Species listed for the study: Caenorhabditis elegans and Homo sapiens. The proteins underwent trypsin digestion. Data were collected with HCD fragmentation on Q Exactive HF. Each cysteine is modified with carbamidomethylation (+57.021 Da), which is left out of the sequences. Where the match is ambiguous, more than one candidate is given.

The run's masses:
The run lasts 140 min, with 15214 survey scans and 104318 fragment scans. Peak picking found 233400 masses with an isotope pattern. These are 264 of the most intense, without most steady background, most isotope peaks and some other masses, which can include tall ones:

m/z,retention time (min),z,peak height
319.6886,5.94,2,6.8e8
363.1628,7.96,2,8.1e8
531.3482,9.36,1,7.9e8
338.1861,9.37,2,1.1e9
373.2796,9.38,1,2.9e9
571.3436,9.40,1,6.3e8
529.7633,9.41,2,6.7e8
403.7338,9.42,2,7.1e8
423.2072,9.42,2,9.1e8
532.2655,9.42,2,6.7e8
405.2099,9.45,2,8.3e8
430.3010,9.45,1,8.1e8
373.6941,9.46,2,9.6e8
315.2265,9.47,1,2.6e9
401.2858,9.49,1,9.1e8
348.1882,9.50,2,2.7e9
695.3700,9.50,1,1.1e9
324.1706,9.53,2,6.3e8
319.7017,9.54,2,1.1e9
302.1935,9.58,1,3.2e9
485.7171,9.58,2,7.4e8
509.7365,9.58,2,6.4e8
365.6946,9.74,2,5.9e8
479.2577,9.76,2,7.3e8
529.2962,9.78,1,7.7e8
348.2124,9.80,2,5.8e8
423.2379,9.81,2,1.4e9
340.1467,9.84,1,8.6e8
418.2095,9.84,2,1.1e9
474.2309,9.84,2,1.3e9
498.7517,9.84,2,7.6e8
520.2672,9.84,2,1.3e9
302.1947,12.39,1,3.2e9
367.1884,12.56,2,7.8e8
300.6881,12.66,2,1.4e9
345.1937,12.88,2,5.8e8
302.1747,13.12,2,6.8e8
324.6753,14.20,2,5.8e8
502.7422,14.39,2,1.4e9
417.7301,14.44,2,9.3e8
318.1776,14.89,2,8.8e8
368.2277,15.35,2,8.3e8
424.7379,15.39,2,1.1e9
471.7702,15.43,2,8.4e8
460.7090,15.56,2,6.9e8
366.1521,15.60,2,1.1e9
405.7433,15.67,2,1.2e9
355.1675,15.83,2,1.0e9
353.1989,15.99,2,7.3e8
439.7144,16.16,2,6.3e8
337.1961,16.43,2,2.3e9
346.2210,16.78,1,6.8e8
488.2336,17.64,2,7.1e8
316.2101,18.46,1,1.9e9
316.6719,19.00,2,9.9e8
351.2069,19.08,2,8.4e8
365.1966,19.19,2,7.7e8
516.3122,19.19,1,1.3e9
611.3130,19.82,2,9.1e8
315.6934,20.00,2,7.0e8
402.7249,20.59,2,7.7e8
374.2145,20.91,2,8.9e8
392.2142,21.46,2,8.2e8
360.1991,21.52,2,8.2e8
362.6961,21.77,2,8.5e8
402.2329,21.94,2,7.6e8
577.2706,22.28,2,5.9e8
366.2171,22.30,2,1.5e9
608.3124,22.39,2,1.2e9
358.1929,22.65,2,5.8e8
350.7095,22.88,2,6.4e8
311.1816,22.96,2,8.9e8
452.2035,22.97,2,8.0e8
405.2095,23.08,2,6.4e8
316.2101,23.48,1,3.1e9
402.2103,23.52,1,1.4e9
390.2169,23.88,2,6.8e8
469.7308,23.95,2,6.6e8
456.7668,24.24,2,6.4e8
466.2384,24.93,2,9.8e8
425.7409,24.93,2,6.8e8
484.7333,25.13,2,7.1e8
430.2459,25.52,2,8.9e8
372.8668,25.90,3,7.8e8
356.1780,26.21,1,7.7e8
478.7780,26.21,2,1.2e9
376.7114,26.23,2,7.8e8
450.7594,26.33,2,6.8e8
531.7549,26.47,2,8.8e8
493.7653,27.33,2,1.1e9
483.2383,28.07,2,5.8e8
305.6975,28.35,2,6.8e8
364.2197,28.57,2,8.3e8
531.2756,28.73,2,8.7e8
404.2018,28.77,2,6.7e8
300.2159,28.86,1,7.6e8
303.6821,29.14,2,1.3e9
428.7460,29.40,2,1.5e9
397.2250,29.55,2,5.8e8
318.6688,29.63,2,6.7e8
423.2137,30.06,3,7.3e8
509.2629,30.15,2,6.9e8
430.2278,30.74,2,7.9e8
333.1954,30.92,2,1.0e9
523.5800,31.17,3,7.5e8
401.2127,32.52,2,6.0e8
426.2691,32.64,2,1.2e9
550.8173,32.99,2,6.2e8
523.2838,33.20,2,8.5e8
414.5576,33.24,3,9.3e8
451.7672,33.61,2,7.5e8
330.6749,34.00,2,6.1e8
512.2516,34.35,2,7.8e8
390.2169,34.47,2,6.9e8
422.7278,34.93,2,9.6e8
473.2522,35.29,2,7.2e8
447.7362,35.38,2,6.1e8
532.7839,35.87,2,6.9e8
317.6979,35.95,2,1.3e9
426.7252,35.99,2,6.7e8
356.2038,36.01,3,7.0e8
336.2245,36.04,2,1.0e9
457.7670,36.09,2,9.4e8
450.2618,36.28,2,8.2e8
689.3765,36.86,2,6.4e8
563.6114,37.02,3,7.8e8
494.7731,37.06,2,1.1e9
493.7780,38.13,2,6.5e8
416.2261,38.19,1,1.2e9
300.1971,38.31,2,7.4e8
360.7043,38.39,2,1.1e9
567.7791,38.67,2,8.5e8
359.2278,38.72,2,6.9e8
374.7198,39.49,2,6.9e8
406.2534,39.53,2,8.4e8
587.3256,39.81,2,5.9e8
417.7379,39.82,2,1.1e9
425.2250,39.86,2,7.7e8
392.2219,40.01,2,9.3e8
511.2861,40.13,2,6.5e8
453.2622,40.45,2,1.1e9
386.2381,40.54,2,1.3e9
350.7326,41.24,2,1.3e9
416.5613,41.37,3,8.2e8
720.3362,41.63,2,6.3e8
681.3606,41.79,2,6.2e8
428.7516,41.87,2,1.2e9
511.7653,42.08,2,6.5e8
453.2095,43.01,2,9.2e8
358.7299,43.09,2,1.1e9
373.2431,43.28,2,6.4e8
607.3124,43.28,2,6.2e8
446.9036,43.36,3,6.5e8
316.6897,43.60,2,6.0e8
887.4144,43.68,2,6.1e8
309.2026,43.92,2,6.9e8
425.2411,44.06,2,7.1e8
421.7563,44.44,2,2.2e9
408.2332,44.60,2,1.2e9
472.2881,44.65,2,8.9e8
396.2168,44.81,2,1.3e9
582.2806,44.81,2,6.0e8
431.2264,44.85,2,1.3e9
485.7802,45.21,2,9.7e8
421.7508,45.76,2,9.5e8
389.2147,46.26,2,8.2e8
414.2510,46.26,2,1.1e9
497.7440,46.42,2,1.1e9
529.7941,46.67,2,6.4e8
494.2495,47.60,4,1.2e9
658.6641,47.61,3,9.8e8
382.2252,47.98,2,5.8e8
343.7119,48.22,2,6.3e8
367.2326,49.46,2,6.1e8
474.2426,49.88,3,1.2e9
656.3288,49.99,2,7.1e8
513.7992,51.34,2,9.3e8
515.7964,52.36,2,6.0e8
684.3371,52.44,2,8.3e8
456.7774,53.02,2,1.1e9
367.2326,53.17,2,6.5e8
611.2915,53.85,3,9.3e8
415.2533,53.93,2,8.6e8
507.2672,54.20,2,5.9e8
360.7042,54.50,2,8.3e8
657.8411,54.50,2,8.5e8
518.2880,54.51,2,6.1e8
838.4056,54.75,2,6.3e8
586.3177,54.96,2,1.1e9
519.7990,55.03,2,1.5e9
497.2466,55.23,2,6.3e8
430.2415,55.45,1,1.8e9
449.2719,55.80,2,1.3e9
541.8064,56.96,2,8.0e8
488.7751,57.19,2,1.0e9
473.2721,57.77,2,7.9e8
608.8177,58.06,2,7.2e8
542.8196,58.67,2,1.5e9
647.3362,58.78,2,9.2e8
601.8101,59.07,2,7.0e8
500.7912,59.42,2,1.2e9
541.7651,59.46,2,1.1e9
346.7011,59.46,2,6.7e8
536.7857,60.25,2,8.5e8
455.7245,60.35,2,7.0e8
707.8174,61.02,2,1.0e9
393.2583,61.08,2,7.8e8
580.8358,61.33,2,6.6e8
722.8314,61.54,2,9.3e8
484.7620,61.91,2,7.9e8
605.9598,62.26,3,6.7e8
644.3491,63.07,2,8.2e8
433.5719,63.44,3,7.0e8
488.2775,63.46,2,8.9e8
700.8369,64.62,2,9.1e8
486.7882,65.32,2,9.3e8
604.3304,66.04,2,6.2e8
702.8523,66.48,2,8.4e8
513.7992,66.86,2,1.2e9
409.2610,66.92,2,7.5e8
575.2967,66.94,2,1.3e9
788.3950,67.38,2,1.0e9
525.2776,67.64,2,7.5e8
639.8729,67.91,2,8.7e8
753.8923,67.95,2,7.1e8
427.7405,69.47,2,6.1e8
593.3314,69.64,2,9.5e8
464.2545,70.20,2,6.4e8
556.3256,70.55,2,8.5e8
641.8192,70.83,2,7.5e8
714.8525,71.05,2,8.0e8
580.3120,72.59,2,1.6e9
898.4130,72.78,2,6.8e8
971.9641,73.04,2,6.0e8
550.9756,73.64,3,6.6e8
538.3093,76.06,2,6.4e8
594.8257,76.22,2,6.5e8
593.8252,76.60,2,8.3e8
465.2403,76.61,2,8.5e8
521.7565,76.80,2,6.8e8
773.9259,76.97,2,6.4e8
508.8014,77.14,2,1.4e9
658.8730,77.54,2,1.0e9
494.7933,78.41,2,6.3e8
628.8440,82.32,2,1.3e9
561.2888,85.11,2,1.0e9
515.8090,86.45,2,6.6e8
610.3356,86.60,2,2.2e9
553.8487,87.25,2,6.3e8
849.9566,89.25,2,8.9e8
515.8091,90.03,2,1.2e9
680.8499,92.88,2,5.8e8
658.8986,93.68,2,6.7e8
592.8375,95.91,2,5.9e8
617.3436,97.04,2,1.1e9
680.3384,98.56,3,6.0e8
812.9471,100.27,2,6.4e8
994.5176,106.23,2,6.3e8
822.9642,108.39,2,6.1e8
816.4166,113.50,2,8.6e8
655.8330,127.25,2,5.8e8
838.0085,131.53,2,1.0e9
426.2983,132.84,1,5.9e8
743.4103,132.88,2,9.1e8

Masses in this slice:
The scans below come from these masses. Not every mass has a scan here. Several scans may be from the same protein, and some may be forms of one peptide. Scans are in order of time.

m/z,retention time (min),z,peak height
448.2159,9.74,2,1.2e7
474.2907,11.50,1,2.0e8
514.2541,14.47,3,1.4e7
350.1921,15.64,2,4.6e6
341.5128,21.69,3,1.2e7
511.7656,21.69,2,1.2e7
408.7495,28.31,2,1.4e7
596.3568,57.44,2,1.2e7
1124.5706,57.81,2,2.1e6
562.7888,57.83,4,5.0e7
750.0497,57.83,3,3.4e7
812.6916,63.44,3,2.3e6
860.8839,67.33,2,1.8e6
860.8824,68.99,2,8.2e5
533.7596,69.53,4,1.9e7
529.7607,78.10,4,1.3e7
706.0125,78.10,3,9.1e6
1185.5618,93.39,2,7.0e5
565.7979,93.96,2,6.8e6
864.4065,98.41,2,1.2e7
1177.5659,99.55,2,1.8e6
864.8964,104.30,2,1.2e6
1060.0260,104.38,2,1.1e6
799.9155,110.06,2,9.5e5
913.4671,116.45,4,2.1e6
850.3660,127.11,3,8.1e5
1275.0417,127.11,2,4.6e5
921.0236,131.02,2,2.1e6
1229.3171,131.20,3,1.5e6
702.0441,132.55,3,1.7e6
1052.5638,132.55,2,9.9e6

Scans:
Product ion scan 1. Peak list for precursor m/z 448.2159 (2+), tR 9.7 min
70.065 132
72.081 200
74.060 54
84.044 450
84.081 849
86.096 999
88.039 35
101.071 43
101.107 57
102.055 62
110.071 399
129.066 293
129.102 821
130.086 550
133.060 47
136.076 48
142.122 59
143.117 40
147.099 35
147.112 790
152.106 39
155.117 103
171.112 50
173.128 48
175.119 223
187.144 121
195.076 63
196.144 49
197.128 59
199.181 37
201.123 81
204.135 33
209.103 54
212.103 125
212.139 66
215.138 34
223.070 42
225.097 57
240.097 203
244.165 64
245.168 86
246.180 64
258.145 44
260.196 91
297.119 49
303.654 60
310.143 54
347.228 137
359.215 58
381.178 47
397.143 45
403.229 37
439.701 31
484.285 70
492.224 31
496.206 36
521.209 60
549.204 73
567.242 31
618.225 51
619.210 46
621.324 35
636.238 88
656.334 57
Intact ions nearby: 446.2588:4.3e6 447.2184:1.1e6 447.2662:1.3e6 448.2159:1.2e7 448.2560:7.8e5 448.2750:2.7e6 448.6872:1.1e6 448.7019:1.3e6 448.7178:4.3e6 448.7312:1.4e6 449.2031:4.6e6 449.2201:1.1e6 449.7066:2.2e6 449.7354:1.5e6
Ions assigned:
- y1+ +K, 147.112
- y2+ +L, 260.196
- y3+ +S, 347.228
- y4+ +H, 484.285
- y6+ +GD, 656.334
- b2+ +(pyro)-QQ, 240.097
- b3+ +G, 297.119
- b5+ +DH, 549.204
- b6+ +S, 636.238
- y1-H2O+, 129.102
- y1-NH3+, 130.086
- b2-NH3+, 223.070
- b6-H2O+, 618.225
- b6-NH3+, 619.210
- a1+, 84.044
- a2+, 212.103
- a5+, 521.209
- p-NH3++, 439.701
- int. SL-CO, 173.128
- int. SL, 201.123
- int. HS, 225.097
- int. GDHS, 397.143
- K-NH3 immonium, 84.081
- L/I immonium, 86.096
- D immonium, 88.039
- Q immonium, 101.071
- K immonium, 101.107
- H immonium, 110.071
Best candidate: (pyro)-QQGDHSLK
Certainty: 99%

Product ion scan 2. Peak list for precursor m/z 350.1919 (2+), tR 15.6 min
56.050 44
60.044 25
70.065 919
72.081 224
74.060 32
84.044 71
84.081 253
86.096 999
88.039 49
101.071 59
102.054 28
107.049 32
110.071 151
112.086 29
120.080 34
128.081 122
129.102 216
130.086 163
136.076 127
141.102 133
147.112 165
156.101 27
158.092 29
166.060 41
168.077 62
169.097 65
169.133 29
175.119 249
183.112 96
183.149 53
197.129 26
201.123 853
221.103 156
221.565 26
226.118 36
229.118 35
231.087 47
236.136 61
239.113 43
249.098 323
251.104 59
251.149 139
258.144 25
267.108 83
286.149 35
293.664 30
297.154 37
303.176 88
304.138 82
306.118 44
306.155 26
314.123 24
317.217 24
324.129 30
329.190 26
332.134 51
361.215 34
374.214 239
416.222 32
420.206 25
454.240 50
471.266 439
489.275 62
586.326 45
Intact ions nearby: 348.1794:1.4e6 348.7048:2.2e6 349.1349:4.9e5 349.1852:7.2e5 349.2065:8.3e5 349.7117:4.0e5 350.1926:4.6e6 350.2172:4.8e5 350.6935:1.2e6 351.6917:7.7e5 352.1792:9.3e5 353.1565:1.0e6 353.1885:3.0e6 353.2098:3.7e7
Ions assigned:
- y1+ +R, 175.119
- y3+ +AG, 303.176
- y4+ +A, 374.214
- y5+ +P, 471.266
- y5++, 236.136
- b2+ +EV, 229.118
- y1-NH3+, 158.092
- y3-NH3+, 286.149
- y5-NH3+, 454.240
- a1+, 102.054
- a2+, 201.123
- int. PA-CO, 141.102
- int. PA, 169.097
- int. VP-CO, 169.133
- int. VP, 197.129
- int. PAAG, 297.154
- P immonium, 70.065
- V immonium, 72.081
- E-H2O immonium, 84.044
- R-NH3 immonium, 112.086
Best candidate: EVPAAGR
Certainty: 80%
Other possibilities: other - 20%

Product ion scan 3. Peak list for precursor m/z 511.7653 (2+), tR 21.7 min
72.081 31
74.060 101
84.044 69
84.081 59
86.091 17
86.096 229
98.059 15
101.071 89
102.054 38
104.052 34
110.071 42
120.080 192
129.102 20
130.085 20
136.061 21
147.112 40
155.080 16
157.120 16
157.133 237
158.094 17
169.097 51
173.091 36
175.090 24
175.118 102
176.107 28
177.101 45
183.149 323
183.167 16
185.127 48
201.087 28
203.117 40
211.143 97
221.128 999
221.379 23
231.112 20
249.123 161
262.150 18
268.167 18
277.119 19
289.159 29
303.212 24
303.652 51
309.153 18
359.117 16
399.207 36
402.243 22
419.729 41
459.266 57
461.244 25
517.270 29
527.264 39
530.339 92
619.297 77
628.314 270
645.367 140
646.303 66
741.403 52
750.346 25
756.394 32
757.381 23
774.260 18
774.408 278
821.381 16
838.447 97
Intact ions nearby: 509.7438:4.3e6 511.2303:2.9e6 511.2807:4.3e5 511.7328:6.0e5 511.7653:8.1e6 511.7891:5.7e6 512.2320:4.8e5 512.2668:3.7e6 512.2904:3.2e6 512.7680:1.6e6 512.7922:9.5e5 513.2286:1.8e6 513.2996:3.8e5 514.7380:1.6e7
Ions assigned:
- y1+ +K, 147.112
- y2+ +R, 303.212
- y4+ +NI, 530.339
- y5+ +D, 645.367
- y6+ +E, 774.408
- y7++ +F, 461.244
- b2+ +TF, 249.123
- y1-H2O+, 129.102
- y1-NH3+, 130.085
- y6-H2O+, 756.394
- y6-NH3+, 757.381
- b2-H2O+, 231.112
- a1+, 74.060
- a2+, 221.128
- int. FE, 277.119
- int. EDN, 359.117
- E-H2O immonium, 84.044
- K-NH3 immonium, 84.081
- L/I immonium, 86.096
- E immonium, 102.054
- F immonium, 120.080
Best candidate: TFEDNIRK
Certainty: 99%
Probably co-isolated: ALPITQHSR/2 at m/z 511.79, with y1+ 175.118, b2+ 185.127, y2+ 262.150, y3+ 399.207, y4+ 527.264, y5+ 628.314, y6+ 741.403, y7+ 838.447

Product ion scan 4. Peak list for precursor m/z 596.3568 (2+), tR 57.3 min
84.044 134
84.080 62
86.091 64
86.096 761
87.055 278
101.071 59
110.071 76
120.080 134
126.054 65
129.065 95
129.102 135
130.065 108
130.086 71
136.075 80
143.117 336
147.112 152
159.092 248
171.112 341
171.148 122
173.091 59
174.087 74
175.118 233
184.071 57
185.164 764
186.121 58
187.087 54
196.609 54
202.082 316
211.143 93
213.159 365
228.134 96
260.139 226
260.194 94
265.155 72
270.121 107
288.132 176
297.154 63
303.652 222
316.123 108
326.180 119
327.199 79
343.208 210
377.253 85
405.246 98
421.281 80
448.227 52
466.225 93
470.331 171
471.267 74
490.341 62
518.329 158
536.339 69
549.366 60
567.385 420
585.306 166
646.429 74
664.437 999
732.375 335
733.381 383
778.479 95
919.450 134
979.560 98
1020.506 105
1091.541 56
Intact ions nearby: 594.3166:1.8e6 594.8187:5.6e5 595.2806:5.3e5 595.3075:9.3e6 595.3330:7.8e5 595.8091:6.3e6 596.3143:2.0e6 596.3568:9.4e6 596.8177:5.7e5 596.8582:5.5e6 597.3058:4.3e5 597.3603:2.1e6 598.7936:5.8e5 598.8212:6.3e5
Ions assigned:
- y1+ +K, 147.112
- y2+ +I, 260.194
- y4+ +PI, 470.331
- y5+ +P, 567.385
- y6+ +P, 664.437
- y7+ +N, 778.479
- y9+ +NS, 979.560
- b2+ +VL, 213.159
- b3+ +N, 327.199
- y1-H2O+, 129.102
- y1-NH3+, 130.086
- a2+, 185.164
- int. NSN, 316.123
- int. PPPI, 405.246
- int. PPII, 421.281
- int. PPPII, 518.329
- K-NH3 immonium, 84.080
- L/I immonium, 86.096
- N immonium, 87.055
Best candidate: VLNSNPPPIIK
Certainty: 99%

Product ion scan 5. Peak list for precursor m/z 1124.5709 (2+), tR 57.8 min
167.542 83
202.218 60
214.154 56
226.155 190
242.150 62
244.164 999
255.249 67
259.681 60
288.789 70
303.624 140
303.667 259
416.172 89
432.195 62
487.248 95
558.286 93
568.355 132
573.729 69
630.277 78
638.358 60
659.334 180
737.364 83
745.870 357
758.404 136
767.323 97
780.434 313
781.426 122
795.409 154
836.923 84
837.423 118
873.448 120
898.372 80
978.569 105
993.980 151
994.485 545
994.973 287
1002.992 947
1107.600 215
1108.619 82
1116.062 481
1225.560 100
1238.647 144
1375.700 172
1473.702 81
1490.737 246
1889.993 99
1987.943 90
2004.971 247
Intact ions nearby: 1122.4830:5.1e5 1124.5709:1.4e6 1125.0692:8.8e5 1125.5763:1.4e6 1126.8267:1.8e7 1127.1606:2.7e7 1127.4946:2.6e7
Ions assigned:
- y2+ +PK, 244.164
- y4+ +QD, 487.248
- y5+ +A, 558.286
- y6+ +T, 659.334
- y7+ +V, 758.404
- b2+ +QL, 242.150
- b5+ +VAR, 568.355
- b7+ +PD, 780.434
- b9+ +VV, 978.569
- b10+ +E, 1107.600
- b11+ +M, 1238.647
- b12+ +H, 1375.700
- b13+ +D, 1490.737
- b13++, 745.870
- b14++ +V, 795.409
- b18+, 2004.971
- b18++, 1002.992
- y2-H2O+, 226.155
- b13-NH3+, 1473.702
- b13-NH3++, 737.364
- b15-H2O++, 836.923
- b15-NH3++, 837.423
- b18-NH3+, 1987.943
- b18-H2O++, 993.980
- b18-NH3++, 994.485
- a2+, 214.154
- p-NH3++, 1116.062
Best candidate: QLVARPDVVEMHDVTAQDPK
Certainty: 99%

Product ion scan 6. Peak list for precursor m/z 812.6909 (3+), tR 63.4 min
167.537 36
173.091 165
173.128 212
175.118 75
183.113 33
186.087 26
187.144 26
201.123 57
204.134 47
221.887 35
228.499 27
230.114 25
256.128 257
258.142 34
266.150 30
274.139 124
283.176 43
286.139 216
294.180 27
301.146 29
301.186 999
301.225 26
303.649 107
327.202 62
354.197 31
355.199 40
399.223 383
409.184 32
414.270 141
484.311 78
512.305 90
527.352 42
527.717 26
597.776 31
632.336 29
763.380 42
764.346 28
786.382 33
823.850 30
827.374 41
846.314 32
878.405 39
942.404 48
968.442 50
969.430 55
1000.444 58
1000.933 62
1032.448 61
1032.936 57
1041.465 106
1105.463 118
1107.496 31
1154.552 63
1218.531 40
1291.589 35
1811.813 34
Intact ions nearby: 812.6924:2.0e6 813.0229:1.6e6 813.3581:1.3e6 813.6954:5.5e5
Ions assigned:
- y1+ +R, 175.118
- y3+ +M(ox)S, 409.184
- y7+, 827.374
- y8+ +D, 942.404
- y9+ +Y, 1105.463
- b2+ +TA, 173.091
- b3+ +T, 274.139
- b13+, 1218.531
- y6-CH4SO+, 632.336
- y7-CH4SO+, 763.380
- y8-CH4SO+, 878.405
- y9-CH4SO+, 1041.465
- y10-CH4SO+, 1154.552
- b3-H2O+, 256.128
- b4-H2O+, 355.199
- int. GGA, 186.087
- int. TVG, 258.142
Best candidate: TATVGGAM(ox)MGSTHIYDMSTVM(ox)SR
Certainty: 45%
Other possibilities: TATVGGAMM(ox)GSTHIYDMSTVM(ox)SR - 40%; other - 15%
Same sequence; the site is what is uncertain.

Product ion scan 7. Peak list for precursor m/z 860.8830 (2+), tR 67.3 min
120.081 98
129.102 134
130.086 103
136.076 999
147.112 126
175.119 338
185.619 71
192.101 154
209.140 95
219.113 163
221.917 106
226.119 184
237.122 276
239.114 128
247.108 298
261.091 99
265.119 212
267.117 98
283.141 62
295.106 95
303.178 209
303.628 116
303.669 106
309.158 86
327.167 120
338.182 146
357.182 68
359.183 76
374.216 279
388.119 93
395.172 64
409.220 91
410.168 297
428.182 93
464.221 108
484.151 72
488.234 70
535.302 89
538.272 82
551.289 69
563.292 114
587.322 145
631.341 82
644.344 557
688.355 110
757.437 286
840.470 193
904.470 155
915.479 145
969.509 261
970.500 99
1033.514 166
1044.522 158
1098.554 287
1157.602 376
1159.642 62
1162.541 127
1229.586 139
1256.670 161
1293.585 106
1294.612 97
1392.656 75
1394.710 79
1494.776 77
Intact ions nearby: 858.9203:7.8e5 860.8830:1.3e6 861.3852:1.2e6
Ions assigned:
- y1+ +R, 175.119
- y3+ +GA, 303.178
- y4+ +A, 374.216
- y6+ +NV, 587.322
- y7+ +G, 644.344
- y8+ +L, 757.437
- y9+ +M(ox), 904.470
- y10+ +E, 1033.514
- y11+ +E, 1162.541
- y12+ +M, 1293.585
- b2+ +YT, 265.119
- b3+ +Y, 428.182
- y4-NH3+, 357.182
- y9-CH4SO+, 840.470
- y10-CH4SO+, 969.509
- y11-CH4SO+, 1098.554
- y13-CH4SO+, 1392.656
- b2-H2O+, 247.108
- b3-H2O+, 410.168
- a2+, 237.122
- int. ME, 261.091
- Y immonium, 136.076
Best candidate: YTYMEEM(ox)LGNVAGAR
Certainty: 99%

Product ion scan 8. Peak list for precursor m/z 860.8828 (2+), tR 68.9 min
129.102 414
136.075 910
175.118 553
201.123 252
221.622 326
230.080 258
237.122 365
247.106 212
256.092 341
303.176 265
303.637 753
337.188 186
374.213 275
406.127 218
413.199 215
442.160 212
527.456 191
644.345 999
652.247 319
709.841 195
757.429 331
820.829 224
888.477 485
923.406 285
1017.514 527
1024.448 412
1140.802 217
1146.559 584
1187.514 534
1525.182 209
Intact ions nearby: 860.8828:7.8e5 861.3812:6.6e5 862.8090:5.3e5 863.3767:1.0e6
The same precursor as scan 7, but 2 min later. A modification may sit on another residue here, which would move the fragments between the two sites. The peaks in common include that scan's y1+, y3+, y4+, y7+ and y8+.
Ions assigned:
- y1+ +R, 175.118
- y3+ +GA, 303.176
- y4+ +A, 374.213
- y7+ +GNV, 644.345
- y8+ +L, 757.429
- y9+ +M, 888.477
- y10+ +E, 1017.514
- y11+ +E, 1146.559
- b2-H2O+, 247.106
- a2+, 237.122
- int. M(ox)EE, 406.127
- Y immonium, 136.075
Best candidate: YTYM(ox)EEMLGNVAGAR
Certainty: 99%

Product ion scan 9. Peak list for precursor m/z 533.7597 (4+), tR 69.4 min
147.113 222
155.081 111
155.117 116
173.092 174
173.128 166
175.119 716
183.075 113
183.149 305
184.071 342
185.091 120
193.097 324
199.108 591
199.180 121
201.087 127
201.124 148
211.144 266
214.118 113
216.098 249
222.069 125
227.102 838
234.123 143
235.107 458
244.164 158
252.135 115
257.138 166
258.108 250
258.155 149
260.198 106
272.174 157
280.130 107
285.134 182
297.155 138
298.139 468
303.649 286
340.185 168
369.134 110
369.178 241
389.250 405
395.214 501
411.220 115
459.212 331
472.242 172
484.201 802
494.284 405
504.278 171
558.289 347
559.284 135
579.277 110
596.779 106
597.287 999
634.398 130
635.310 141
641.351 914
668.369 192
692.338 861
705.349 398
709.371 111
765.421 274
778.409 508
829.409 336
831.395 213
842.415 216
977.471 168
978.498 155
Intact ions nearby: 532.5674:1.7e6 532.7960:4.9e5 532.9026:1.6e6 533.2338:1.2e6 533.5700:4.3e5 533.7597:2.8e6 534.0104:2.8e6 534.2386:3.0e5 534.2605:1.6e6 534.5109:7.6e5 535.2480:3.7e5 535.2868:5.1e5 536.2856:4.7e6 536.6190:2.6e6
Ions assigned:
- y1+ +R, 175.119
- y3+ +HM(ox), 459.212
- y5+ +FV, 705.349
- y6+ +H, 842.415
- b2+ +LP, 211.144
- b3+ +E, 340.185
- b4+ +A, 411.220
- b6+ +AD, 597.287
- y2-CH4SO+, 258.155
- y3-CH4SO+, 395.214
- y4-CH4SO+, 494.284
- y5-CH4SO+, 641.351
- y6-CH4SO+, 778.409
- b6-H2O+, 579.277
- a2+, 183.149
- int. AAD, 258.108
- int. PEA-H2O, 280.130
- int. PEA, 298.139
- int. PEAA, 369.178
- int. PEAAD, 484.201
Best candidate: LPEAADFGTTSSLHFVHM(ox)R
Certainty: 99%

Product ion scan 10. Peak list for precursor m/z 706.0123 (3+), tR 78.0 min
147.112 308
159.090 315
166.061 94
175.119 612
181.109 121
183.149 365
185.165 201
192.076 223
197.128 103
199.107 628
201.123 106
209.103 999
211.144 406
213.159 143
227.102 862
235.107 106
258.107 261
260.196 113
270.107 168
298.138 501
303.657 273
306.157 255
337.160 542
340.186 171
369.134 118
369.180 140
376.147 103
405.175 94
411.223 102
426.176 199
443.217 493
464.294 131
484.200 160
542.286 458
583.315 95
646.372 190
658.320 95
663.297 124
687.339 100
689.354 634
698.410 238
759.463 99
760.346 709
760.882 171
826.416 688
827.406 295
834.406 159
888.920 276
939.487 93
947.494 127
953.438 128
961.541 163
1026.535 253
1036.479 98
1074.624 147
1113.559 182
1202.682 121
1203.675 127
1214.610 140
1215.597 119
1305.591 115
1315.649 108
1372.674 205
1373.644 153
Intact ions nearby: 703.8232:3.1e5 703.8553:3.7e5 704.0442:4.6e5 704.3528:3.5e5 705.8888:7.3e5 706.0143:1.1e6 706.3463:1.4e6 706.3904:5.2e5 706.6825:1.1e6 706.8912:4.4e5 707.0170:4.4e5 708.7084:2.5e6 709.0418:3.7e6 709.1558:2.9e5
Against scan 9, the neutral mass is about 15.99 Da lighter. Recurring here: scan 9's b2+, b3+, b4+ and y1+. Shifted by that mass: that scan's y3+ to 443.217, y5+ to 689.354, y6+ to 826.416.
Ions assigned:
- y1+ +R, 175.119
- y2+ +M, 306.157
- y3+ +H, 443.217
- y4+ +V, 542.286
- y5+ +F, 689.354
- y6+ +H, 826.416
- y7+ +L, 939.487
- y8+ +S, 1026.535
- y9+ +S, 1113.559
- y10+ +T, 1214.610
- y11+ +T, 1315.649
- y11++, 658.320
- y12+ +G, 1372.674
- y16++, 888.920
- y17++ +E, 953.438
- b2+ +LP, 211.144
- b3+ +E, 340.186
- b4+ +A, 411.223
- a2+, 183.149
- int. AAD, 258.107
- int. PEA, 298.138
- int. AADF, 405.175
- int. PEAAD, 484.200
Best candidate: LPEAADFGTTSSLHFVHMR
Certainty: 99%

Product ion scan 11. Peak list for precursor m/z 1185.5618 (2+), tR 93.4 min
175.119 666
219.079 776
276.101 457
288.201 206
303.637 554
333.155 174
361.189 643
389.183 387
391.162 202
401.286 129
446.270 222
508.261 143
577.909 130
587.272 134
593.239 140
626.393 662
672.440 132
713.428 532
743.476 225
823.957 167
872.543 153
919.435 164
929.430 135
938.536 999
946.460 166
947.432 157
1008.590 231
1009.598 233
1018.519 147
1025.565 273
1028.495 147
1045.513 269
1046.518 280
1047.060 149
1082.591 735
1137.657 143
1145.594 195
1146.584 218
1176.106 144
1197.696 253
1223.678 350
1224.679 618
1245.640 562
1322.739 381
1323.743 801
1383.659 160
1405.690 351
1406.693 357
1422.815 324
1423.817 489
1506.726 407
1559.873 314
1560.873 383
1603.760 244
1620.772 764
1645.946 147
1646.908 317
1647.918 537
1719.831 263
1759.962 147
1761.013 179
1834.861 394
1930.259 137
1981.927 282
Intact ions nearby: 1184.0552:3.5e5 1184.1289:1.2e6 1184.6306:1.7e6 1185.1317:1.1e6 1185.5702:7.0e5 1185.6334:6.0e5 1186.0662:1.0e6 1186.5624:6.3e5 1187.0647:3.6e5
Ions assigned:
- y1+ +R, 175.119
- y2+ +I, 288.201
- y3+ +L, 401.286
- y5+ +PQ, 626.393
- y6+ +S, 713.428
- y8+ +PQ, 938.536
- y9+ +S, 1025.565
- y10+ +G, 1082.591
- y11+ +Y, 1245.640
- y12+ +C, 1405.690
- y13+ +T, 1506.726
- y14+ +N, 1620.772
- y15+ +V, 1719.831
- y16+ +D, 1834.861
- y17+ +F, 1981.927
- b2+ +M(ox)A, 219.079
- b3+ +G, 276.101
- b4+ +I, 389.183
- y14-NH3+, 1603.760
- b9-H2O+, 947.432
- a4+, 361.189
- y12+ iso1, 1406.693
Best candidate: M(ox)AGIFDVNTCYGSPQSPQLIR
Certainty: 99%

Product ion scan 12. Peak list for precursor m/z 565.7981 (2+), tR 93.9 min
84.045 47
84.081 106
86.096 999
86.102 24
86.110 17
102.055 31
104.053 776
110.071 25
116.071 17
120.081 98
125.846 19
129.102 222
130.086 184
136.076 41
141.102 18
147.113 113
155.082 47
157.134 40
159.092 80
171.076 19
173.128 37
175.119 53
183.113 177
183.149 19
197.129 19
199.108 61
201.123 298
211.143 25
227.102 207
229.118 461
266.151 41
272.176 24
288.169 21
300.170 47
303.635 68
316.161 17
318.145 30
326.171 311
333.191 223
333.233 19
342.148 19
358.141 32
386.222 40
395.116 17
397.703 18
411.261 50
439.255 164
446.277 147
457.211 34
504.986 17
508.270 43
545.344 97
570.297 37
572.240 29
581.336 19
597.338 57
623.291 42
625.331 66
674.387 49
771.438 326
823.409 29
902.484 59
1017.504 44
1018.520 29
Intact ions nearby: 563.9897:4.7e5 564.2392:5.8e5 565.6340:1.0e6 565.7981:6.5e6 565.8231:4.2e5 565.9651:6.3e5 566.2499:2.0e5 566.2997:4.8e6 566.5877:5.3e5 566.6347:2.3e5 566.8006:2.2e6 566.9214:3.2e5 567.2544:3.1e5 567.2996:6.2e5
Ions assigned:
- y1+ +K, 147.113
- y2+ +W, 333.191
- y3+ +L, 446.277
- y4+ +V, 545.344
- y5+ +E, 674.387
- y6+ +P, 771.438
- y6++, 386.222
- y7+ +M, 902.484
- y8+ +D, 1017.504
- b2+ +LD, 229.118
- b4+ +MP, 457.211
- y1-H2O+, 129.102
- y1-NH3+, 130.086
- b3-H2O+, 342.148
- a2+, 201.123
- int. PE-CO, 199.108
- int. PE, 227.102
- int. LW-CO, 272.176
- int. LW, 300.170
- int. PEV, 326.171
- int. MPE, 358.141
- int. PEVL, 439.255
- int. PEVLW, 625.331
- E-H2O immonium, 84.045
- K-NH3 immonium, 84.081
- L/I immonium, 86.096
- E immonium, 102.055
- M immonium, 104.053
- W immonium, 159.092
Best candidate: LDMPEVLWK
Certainty: 99%

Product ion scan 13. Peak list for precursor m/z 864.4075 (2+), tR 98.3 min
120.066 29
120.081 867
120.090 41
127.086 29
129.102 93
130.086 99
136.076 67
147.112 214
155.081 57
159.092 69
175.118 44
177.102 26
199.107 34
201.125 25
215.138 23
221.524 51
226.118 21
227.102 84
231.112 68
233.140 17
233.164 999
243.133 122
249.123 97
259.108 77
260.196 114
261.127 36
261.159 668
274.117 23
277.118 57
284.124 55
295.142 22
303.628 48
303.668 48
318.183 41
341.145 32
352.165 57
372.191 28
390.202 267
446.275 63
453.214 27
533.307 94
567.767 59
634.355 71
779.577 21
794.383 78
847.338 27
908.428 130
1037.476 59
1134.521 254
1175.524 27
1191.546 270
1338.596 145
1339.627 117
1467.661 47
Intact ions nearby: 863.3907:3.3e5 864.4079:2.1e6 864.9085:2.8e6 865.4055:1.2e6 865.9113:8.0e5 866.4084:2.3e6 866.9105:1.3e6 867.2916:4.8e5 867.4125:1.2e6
Ions assigned:
- y1+ +K, 147.112
- y2+ +I, 260.196
- y3+ +W, 446.275
- y4+ +S, 533.307
- y5+ +T, 634.355
- y6+ +C, 794.383
- y7+ +N, 908.428
- y8+ +E, 1037.476
- y9+ +P, 1134.521
- y9++, 567.767
- y10+ +G, 1191.546
- y12+ +EF, 1467.661
- b2+ +FL, 261.159
- b3+ +E, 390.202
- y1-H2O+, 129.102
- y1-NH3+, 130.086
- b3-H2O+, 372.191
- a2+, 233.164
- int. GP-CO, 127.086
- int. GP, 155.081
- int. PE-CO, 199.107
- int. LE-CO, 215.138
- int. PE, 227.102
- int. LE, 243.133
- int. EF-CO, 249.123
- int. EF-H2O, 259.108
- int. SW, 274.117
- int. EF, 277.118
- int. GPE, 284.124
- int. PEN, 341.145
- F immonium, 120.081
- W immonium, 159.092
Best candidate: FLEFGPENCTSWIK
Certainty: 99%

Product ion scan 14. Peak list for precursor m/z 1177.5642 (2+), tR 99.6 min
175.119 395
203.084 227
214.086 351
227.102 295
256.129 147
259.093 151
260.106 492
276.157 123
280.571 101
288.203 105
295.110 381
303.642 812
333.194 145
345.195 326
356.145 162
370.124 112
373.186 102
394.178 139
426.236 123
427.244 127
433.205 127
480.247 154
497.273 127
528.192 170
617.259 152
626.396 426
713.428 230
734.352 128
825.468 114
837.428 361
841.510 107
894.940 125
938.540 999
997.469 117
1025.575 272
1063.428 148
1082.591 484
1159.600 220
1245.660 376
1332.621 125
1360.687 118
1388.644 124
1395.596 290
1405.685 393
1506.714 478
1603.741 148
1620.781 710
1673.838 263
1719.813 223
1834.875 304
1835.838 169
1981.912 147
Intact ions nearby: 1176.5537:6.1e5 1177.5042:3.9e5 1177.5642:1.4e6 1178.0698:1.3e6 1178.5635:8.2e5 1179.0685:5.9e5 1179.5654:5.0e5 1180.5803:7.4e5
Relative to scan 11, the neutral mass is about 16.00 Da lighter. The peaks in common include scan 11's y6+, y8+, y9+, y10+, y11+, y12+, y14+ and y16+. Moved by the same mass: scan 11's b2+ to 203.084, b3+ to 260.106, b4+ to 373.186.
Ions assigned:
- y1+ +R, 175.119
- y2+ +I, 288.203
- y5+ +PQL, 626.396
- y6+ +S, 713.428
- y8+ +PQ, 938.540
- y9+ +S, 1025.575
- y10+ +G, 1082.591
- y11+ +Y, 1245.660
- y12+ +C, 1405.685
- y14+ +NT, 1620.781
- y16+ +DV, 1834.875
- b2+ +MA, 203.084
- b3+ +G, 260.106
- b4+ +I, 373.186
- b7+ +FDV, 734.352
- y12-NH3+, 1388.644
- y14-NH3+, 1603.741
- a4+, 345.195
- int. SPQL, 426.236
- int. GIFD, 433.205
Best candidate: MAGIFDVNTCYGSPQSPQLIR
Certainty: 99%

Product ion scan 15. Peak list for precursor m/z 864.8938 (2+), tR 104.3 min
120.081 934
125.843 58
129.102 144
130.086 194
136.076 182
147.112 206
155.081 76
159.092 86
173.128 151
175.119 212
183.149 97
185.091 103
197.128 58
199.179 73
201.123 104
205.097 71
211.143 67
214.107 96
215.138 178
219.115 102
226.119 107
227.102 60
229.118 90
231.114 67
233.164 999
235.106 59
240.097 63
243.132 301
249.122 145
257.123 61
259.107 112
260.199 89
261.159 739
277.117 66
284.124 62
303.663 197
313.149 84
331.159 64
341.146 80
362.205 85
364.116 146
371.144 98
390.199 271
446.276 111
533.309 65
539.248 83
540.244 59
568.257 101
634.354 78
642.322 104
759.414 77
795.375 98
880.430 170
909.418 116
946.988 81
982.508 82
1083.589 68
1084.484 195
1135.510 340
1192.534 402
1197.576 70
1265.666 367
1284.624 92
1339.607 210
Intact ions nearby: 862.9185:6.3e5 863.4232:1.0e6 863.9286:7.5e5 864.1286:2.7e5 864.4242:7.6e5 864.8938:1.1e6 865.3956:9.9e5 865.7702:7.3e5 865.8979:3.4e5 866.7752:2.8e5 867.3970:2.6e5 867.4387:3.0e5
Relative to scan 13, the neutral mass is about 0.97 Da heavier. The peaks in common include that scan's b2+, b3+, y1+, y2+, y3+, y4+ and y5+. Moved by the same mass, divided by the ion's charge: that scan's y7+ to 909.418, y9+ to 1135.510, y9++ to 568.257, y10+ to 1192.534.
Ions assigned:
- y1+ +K, 147.112
- y2+ +I, 260.199
- y3+ +W, 446.276
- y4+ +S, 533.309
- y5+ +T, 634.354
- y7+ +N(deam)C, 909.418
- y9+ +PE, 1135.510
- y9++, 568.257
- y10+ +G, 1192.534
- y11+ +F, 1339.607
- b2+ +FL, 261.159
- b3+ +E, 390.199
- y1-H2O+, 129.102
- y1-NH3+, 130.086
- a2+, 233.164
- a3+, 362.205
- int. GP, 155.081
- int. FG, 205.097
- int. LE-CO, 215.138
- int. PE, 227.102
- int. LE, 243.132
- int. EF-CO, 249.122
- int. EF-H2O, 259.107
- int. EF, 277.117
- int. GPE, 284.124
- F immonium, 120.081
- W immonium, 159.092
Best candidate: FLEFGPEN(deam)CTSWIK
Certainty: 95%

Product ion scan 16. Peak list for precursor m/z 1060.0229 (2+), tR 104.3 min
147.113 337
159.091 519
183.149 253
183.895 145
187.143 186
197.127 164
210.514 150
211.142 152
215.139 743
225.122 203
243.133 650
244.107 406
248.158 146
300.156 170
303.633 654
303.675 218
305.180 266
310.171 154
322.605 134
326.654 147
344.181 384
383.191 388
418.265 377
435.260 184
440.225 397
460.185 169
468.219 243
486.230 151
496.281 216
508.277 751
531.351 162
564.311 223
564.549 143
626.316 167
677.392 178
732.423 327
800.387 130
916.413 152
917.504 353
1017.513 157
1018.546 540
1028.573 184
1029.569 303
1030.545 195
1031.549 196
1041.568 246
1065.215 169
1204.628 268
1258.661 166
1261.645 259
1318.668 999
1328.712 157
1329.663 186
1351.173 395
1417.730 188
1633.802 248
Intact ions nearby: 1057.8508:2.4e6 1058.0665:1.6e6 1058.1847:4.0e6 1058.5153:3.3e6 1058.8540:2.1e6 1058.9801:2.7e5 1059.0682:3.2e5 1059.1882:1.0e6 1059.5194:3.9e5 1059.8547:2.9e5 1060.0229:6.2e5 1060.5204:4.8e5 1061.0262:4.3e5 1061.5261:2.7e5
Ions assigned:
- y1+ +K, 147.113
- y2+ +T, 248.158
- y3+ +G, 305.180
- y4+ +L, 418.265
- y5+ +I, 531.351
- y8+ +GGS, 732.423
- y10+ +GQ, 917.504
- y11+ +T, 1018.546
- y12+ +W, 1204.628
- y13+ +G, 1261.645
- y14+ +G, 1318.668
- y15+ +V, 1417.730
- y17+ +TD, 1633.802
- b2+ +EI, 243.133
- b3+ +G, 300.156
- b4+ +W, 486.230
- b2-H2O+, 225.122
- b4-H2O+, 468.219
- a2+, 215.139
- int. GW, 244.107
- W immonium, 159.091
Best candidate: EIGWTDVGGWTGQGGSILGTK
Certainty: 99%

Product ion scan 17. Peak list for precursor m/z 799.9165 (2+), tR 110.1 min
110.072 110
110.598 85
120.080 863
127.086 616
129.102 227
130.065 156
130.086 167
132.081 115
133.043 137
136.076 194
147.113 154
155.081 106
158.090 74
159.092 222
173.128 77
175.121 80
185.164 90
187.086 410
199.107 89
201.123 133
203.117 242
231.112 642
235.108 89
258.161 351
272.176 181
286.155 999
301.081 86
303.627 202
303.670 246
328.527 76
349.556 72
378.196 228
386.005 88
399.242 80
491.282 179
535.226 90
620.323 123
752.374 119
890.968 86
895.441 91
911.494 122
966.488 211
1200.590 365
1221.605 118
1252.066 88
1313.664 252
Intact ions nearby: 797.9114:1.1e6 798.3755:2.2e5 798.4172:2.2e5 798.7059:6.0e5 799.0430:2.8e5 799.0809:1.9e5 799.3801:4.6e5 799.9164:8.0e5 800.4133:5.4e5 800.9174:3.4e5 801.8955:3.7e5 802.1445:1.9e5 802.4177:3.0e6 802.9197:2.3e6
Ions assigned:
- y1+ +K, 147.113
- y4+ +SSG, 378.196
- y5+ +L, 491.282
- y6+ +E, 620.323
- y8+ +QF, 895.441
- y9+ +A, 966.488
- y11+ +SF, 1200.590
- y12+ +I, 1313.664
- b2+ +VW, 286.155
- b3+ +I, 399.242
- y1-H2O+, 129.102
- y1-NH3+, 130.086
- a2+, 258.161
- int. IS-CO, 173.128
- int. IS, 201.123
- int. SF, 235.108
- F immonium, 120.080
- W immonium, 159.092
Best candidate: VWISFAQFELSSGK
Certainty: 90%

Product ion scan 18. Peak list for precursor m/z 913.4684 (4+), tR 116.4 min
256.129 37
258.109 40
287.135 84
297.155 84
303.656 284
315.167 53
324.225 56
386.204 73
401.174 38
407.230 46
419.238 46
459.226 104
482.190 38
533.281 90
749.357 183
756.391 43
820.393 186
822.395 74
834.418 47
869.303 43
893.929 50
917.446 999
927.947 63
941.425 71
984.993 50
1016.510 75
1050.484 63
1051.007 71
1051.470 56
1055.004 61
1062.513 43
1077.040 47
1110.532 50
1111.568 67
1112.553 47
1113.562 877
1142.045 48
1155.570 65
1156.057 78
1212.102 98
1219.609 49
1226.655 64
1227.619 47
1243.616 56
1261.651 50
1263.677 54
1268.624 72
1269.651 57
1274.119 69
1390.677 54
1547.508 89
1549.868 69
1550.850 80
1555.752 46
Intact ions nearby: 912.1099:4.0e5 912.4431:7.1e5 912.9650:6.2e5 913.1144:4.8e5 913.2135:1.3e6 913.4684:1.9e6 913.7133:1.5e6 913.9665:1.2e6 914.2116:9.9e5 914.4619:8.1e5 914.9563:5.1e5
Ions assigned:
- y3+ +PFR, 419.238
- y4+ +N, 533.281
- y6+ +SE, 749.357
- y7+ +A, 820.393
- y8+ +P, 917.446
- y8++, 459.226
- y9+ +V, 1016.510
- y10+ +P, 1113.562
- y11+ +I, 1226.655
- y14+ +PLI, 1549.868
- y24++, 1390.677
- b3+ +VSQ, 315.167
- b4+ +A, 386.204
- b8+, 756.391
- b19++, 1050.484
- b21++ +PL, 1155.570
- b22++ +I, 1212.102
- b23++ +I, 1268.624
- b3-H2O+, 297.155
- int. PAS, 256.129
- int. AAD, 258.109
- int. SQA, 287.135
- int. PLI, 324.225
- int. RED, 401.174
Best candidate: VSQAAADLLAYCEAHVREDPLIIPVPASENPFR with an M+2 precursor
Certainty: 90%

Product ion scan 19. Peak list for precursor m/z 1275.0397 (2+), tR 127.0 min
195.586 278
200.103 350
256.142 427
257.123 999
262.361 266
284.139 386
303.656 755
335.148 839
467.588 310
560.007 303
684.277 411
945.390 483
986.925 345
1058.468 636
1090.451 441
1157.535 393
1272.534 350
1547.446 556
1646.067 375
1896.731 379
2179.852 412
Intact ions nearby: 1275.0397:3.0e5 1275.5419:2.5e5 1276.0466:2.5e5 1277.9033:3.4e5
Ions assigned:
- y2+ +CR, 335.148
- y5+ +FSD, 684.277
- y7+ +NF, 945.390
- y8+ +L, 1058.468
- y9+ +V, 1157.535
- y15+, 1896.731
- y17+ +PW, 2179.852
- y17++, 1090.451
- b2+ +AQ, 200.103
- b3+ +G, 257.123
- int. PW-CO, 256.142
- int. PW, 284.139
Best candidate: AQGLPWSCTM(ox)EDVLNFFSDCR
Certainty: 90%

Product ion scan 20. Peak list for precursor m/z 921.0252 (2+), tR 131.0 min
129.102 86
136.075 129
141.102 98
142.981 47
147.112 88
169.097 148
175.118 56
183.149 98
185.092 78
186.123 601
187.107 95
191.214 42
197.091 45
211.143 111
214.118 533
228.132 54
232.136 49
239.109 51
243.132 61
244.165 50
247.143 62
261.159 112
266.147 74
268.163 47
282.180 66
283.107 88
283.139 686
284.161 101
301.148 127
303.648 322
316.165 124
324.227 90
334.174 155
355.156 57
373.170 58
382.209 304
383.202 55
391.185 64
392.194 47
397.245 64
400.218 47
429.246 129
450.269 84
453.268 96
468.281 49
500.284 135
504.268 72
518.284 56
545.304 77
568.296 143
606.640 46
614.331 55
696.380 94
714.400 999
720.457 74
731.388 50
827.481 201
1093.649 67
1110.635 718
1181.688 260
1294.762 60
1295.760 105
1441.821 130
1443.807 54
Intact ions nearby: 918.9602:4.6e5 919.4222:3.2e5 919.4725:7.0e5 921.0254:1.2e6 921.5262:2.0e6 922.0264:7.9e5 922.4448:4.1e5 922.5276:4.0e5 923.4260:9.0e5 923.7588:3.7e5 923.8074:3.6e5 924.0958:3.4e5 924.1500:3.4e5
Ions assigned:
- y1+ +K, 147.112
- y3+ +ED, 391.185
- y4+ +L, 504.268
- y6+ +PL, 714.400
- y7+ +L, 827.481
- y10+ +PSV, 1110.635
- y11+ +A, 1181.688
- y12+ +L, 1294.762
- y13+ +F, 1441.821
- b2+ +NV, 214.118
- b3+ +S, 301.148
- b4+ +V, 400.218
- y1-H2O+, 129.102
- y3-H2O+, 373.170
- y6-H2O+, 696.380
- b2-NH3+, 197.091
- b3-H2O+, 283.139
- b4-H2O+, 382.209
- a2+, 186.123
- int. AP-CO, 141.102
- int. AP, 169.097
- int. LP-CO, 183.149
- int. PS, 185.092
- int. VS, 187.107
- int. LP, 211.143
- int. LE, 243.132
- int. VF, 247.143
- int. FL, 261.159
- int. PSV-H2O, 266.147
- int. LAP, 282.180
- int. PSV, 284.161
- int. SVF-H2O, 316.165
- int. LPL, 324.227
- int. SVF, 334.174
- int. PSVL, 397.245
- int. FLAP, 429.246
- int. PLLE, 453.268
- int. PLLED, 568.296
Best candidate: NVSVFLAPSVLPLLEDK
Certainty: 99%

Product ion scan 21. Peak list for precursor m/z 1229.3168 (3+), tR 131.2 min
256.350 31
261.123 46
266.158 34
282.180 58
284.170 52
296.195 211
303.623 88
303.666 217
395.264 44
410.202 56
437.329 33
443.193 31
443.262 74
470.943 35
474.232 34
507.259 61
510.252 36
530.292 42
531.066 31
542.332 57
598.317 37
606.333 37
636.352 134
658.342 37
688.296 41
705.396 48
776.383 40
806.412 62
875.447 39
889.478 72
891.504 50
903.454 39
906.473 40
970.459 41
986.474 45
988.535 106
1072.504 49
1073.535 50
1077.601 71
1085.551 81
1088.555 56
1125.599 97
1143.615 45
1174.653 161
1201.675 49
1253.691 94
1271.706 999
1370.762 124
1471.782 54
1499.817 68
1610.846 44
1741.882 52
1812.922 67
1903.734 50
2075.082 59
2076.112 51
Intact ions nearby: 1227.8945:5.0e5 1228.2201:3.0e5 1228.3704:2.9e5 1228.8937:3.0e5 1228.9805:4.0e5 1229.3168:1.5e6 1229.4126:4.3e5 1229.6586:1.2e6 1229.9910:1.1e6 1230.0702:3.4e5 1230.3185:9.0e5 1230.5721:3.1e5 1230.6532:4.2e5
Ions assigned:
- y2+ +HK, 284.170
- y9+, 1077.601
- y10+ +P, 1174.653
- y11+ +P, 1271.706
- y11++, 636.352
- y12+ +V, 1370.762
- y13+ +E, 1499.817
- y18+, 2075.082
- b3+ +VFY, 410.202
- b4+ +P, 507.259
- b5+ +V, 606.333
- b6+ +V, 705.396
- b14+, 1610.846
- y2-H2O+, 266.158
- y9-H2O++, 530.292
- y11-H2O+, 1253.691
- int. YP, 261.123
- int. PAI, 282.180
- int. PVV, 296.195
- int. PVVF, 443.262
Best candidate: VFYPVVFSLYNPAIVYANQEVPPPVEQQLVHK with an M+1 precursor
Certainty: 80%
Other possibilities: VFYPVVFSLYN(deam)PAIVYANQEVPPPVEQQLVHK - 10%
The extra dalton could be deamidation or an isotope peak.

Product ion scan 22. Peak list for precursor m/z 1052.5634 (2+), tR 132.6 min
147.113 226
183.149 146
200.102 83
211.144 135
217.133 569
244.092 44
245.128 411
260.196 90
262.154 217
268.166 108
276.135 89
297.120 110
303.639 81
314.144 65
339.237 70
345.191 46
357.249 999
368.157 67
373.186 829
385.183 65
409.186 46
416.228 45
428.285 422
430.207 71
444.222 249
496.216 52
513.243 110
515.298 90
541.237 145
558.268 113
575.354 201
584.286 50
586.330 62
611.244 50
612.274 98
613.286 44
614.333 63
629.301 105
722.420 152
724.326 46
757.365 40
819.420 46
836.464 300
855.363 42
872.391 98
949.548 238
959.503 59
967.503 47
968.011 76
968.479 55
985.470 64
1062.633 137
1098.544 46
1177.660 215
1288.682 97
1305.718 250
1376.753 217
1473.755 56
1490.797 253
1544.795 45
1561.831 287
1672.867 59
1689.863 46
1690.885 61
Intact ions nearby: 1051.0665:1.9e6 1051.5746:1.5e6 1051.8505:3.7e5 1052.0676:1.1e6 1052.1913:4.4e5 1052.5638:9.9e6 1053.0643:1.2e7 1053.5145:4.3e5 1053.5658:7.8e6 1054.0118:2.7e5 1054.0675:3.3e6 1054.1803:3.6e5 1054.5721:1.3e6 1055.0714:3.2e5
Ions assigned:
- y1+ +K, 147.113
- y2+ +L, 260.196
- y3+ +P, 357.249
- y4+ +A, 428.285
- y5+ +F, 575.354
- y6+ +F, 722.420
- y7+ +N, 836.464
- y8+ +I, 949.548
- y9+ +I, 1062.633
- y10+ +D, 1177.660
- y11+ +Q, 1305.718
- y12+ +A, 1376.753
- y13+ +N, 1490.797
- y14+ +A, 1561.831
- y17++ +PFQ, 967.503
- b3+ +GLP, 268.166
- b6+ +FQA, 614.333
- y3-H2O+, 339.237
- y11-NH3+, 1288.682
- y14-NH3+, 1544.795
- y15-NH3+, 1672.867
- a6+, 586.330
- int. LP-CO, 183.149
- int. QA, 200.102
- int. LP, 211.144
- int. PF-CO, 217.133
- int. QD, 244.092
- int. PF, 245.128
- int. FQ, 276.135
- int. QAN, 314.144
- int. PFQ, 373.186
- int. QANA, 385.183
- int. NFF, 409.186
- int. PFQA, 444.222
- int. PFQAN, 558.268
- int. PFQANA, 629.301
- y17++ iso1, 968.011
Best candidate: GLPFQANAQDIINFFAPLK
Certainty: 99%

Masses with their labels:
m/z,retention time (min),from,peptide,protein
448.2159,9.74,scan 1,(pyro)-QQGDHSLK,SF3B2
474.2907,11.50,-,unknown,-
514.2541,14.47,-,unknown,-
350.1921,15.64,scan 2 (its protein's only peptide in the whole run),EVPAAGR (uncertain),"CTDP1, if the peptide is right (rests on one peptide)"
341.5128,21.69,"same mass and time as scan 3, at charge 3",TFEDNIRK,CRNKL1
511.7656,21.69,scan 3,TFEDNIRK,CRNKL1
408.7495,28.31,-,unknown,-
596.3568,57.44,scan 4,VLNSNPPPIIK,NDC1
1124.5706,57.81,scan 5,QLVARPDVVEMHDVTAQDPK,SF3B2
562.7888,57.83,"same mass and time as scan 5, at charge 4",QLVARPDVVEMHDVTAQDPK,SF3B2
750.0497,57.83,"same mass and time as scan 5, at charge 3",QLVARPDVVEMHDVTAQDPK,SF3B2
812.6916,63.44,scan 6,TATVGGAM(ox)MGSTHIYDMSTVM(ox)SR (only a guess),"SF3B2, if the peptide is right"
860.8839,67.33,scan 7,YTYMEEM(ox)LGNVAGAR,CRNKL1
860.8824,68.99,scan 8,YTYM(ox)EEMLGNVAGAR,CRNKL1
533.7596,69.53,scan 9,LPEAADFGTTSSLHFVHM(ox)R,GRSF1
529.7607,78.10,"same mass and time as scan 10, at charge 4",LPEAADFGTTSSLHFVHMR,GRSF1
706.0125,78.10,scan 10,LPEAADFGTTSSLHFVHMR,GRSF1
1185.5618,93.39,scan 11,M(ox)AGIFDVNTCYGSPQSPQLIR,NDC1
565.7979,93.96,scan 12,LDMPEVLWK,CRNKL1
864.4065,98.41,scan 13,FLEFGPENCTSWIK,CRNKL1
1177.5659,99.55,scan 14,MAGIFDVNTCYGSPQSPQLIR,NDC1
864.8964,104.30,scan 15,FLEFGPEN(deam)CTSWIK,CRNKL1
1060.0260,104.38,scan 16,EIGWTDVGGWTGQGGSILGTK,PFKP
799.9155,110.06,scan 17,VWISFAQFELSSGK,CRNKL1
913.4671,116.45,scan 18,VSQAAADLLAYCEAHVREDPLIIPVPASENPFR with an M+2 precursor,GNG4
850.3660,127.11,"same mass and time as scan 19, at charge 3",AQGLPWSCTM(ox)EDVLNFFSDCR,GRSF1
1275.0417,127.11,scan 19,AQGLPWSCTM(ox)EDVLNFFSDCR,GRSF1
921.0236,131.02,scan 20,NVSVFLAPSVLPLLEDK,ANTKMT
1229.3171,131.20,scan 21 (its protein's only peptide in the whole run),VFYPVVFSLYNPAIVYANQEVPPPVEQQLVHK with an M+1 precursor (uncertain),CSGALNACT2 (rests on one peptide)
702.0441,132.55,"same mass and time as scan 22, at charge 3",GLPFQANAQDIINFFAPLK,GRSF1
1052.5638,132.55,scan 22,GLPFQANAQDIINFFAPLK,GRSF1

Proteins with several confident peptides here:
- Scans 1 and 5: 2 peptides of Splicing factor 3B subunit 2 (SF3B2, Q13435, Homo sapiens). These scans cover residues 166-173 and 467-486 of its 895 residues. Scan 6 may belong here too.
- Scans 3, 7, 8, 12, 13, 15 and 17: 5 peptides of Crooked neck-like protein 1 (CRNKL1, Q9BZJ0, Homo sapiens). These scans cover residues 230-237, 316-330, 632-645, 672-680 and 711-724 of its 848 residues.
- Scans 4, 11 and 14: 2 peptides of Nucleoporin NDC1 (NDC1, Q9BTX1, Homo sapiens). These scans cover residues 318-328 and 459-479 of its 674 residues.
- Scans 9, 10, 19 and 22: 3 peptides of G-rich sequence factor 1 (GRSF1, Q12849, Homo sapiens). These scans cover residues 154-174 and 388-425 of its 480 residues.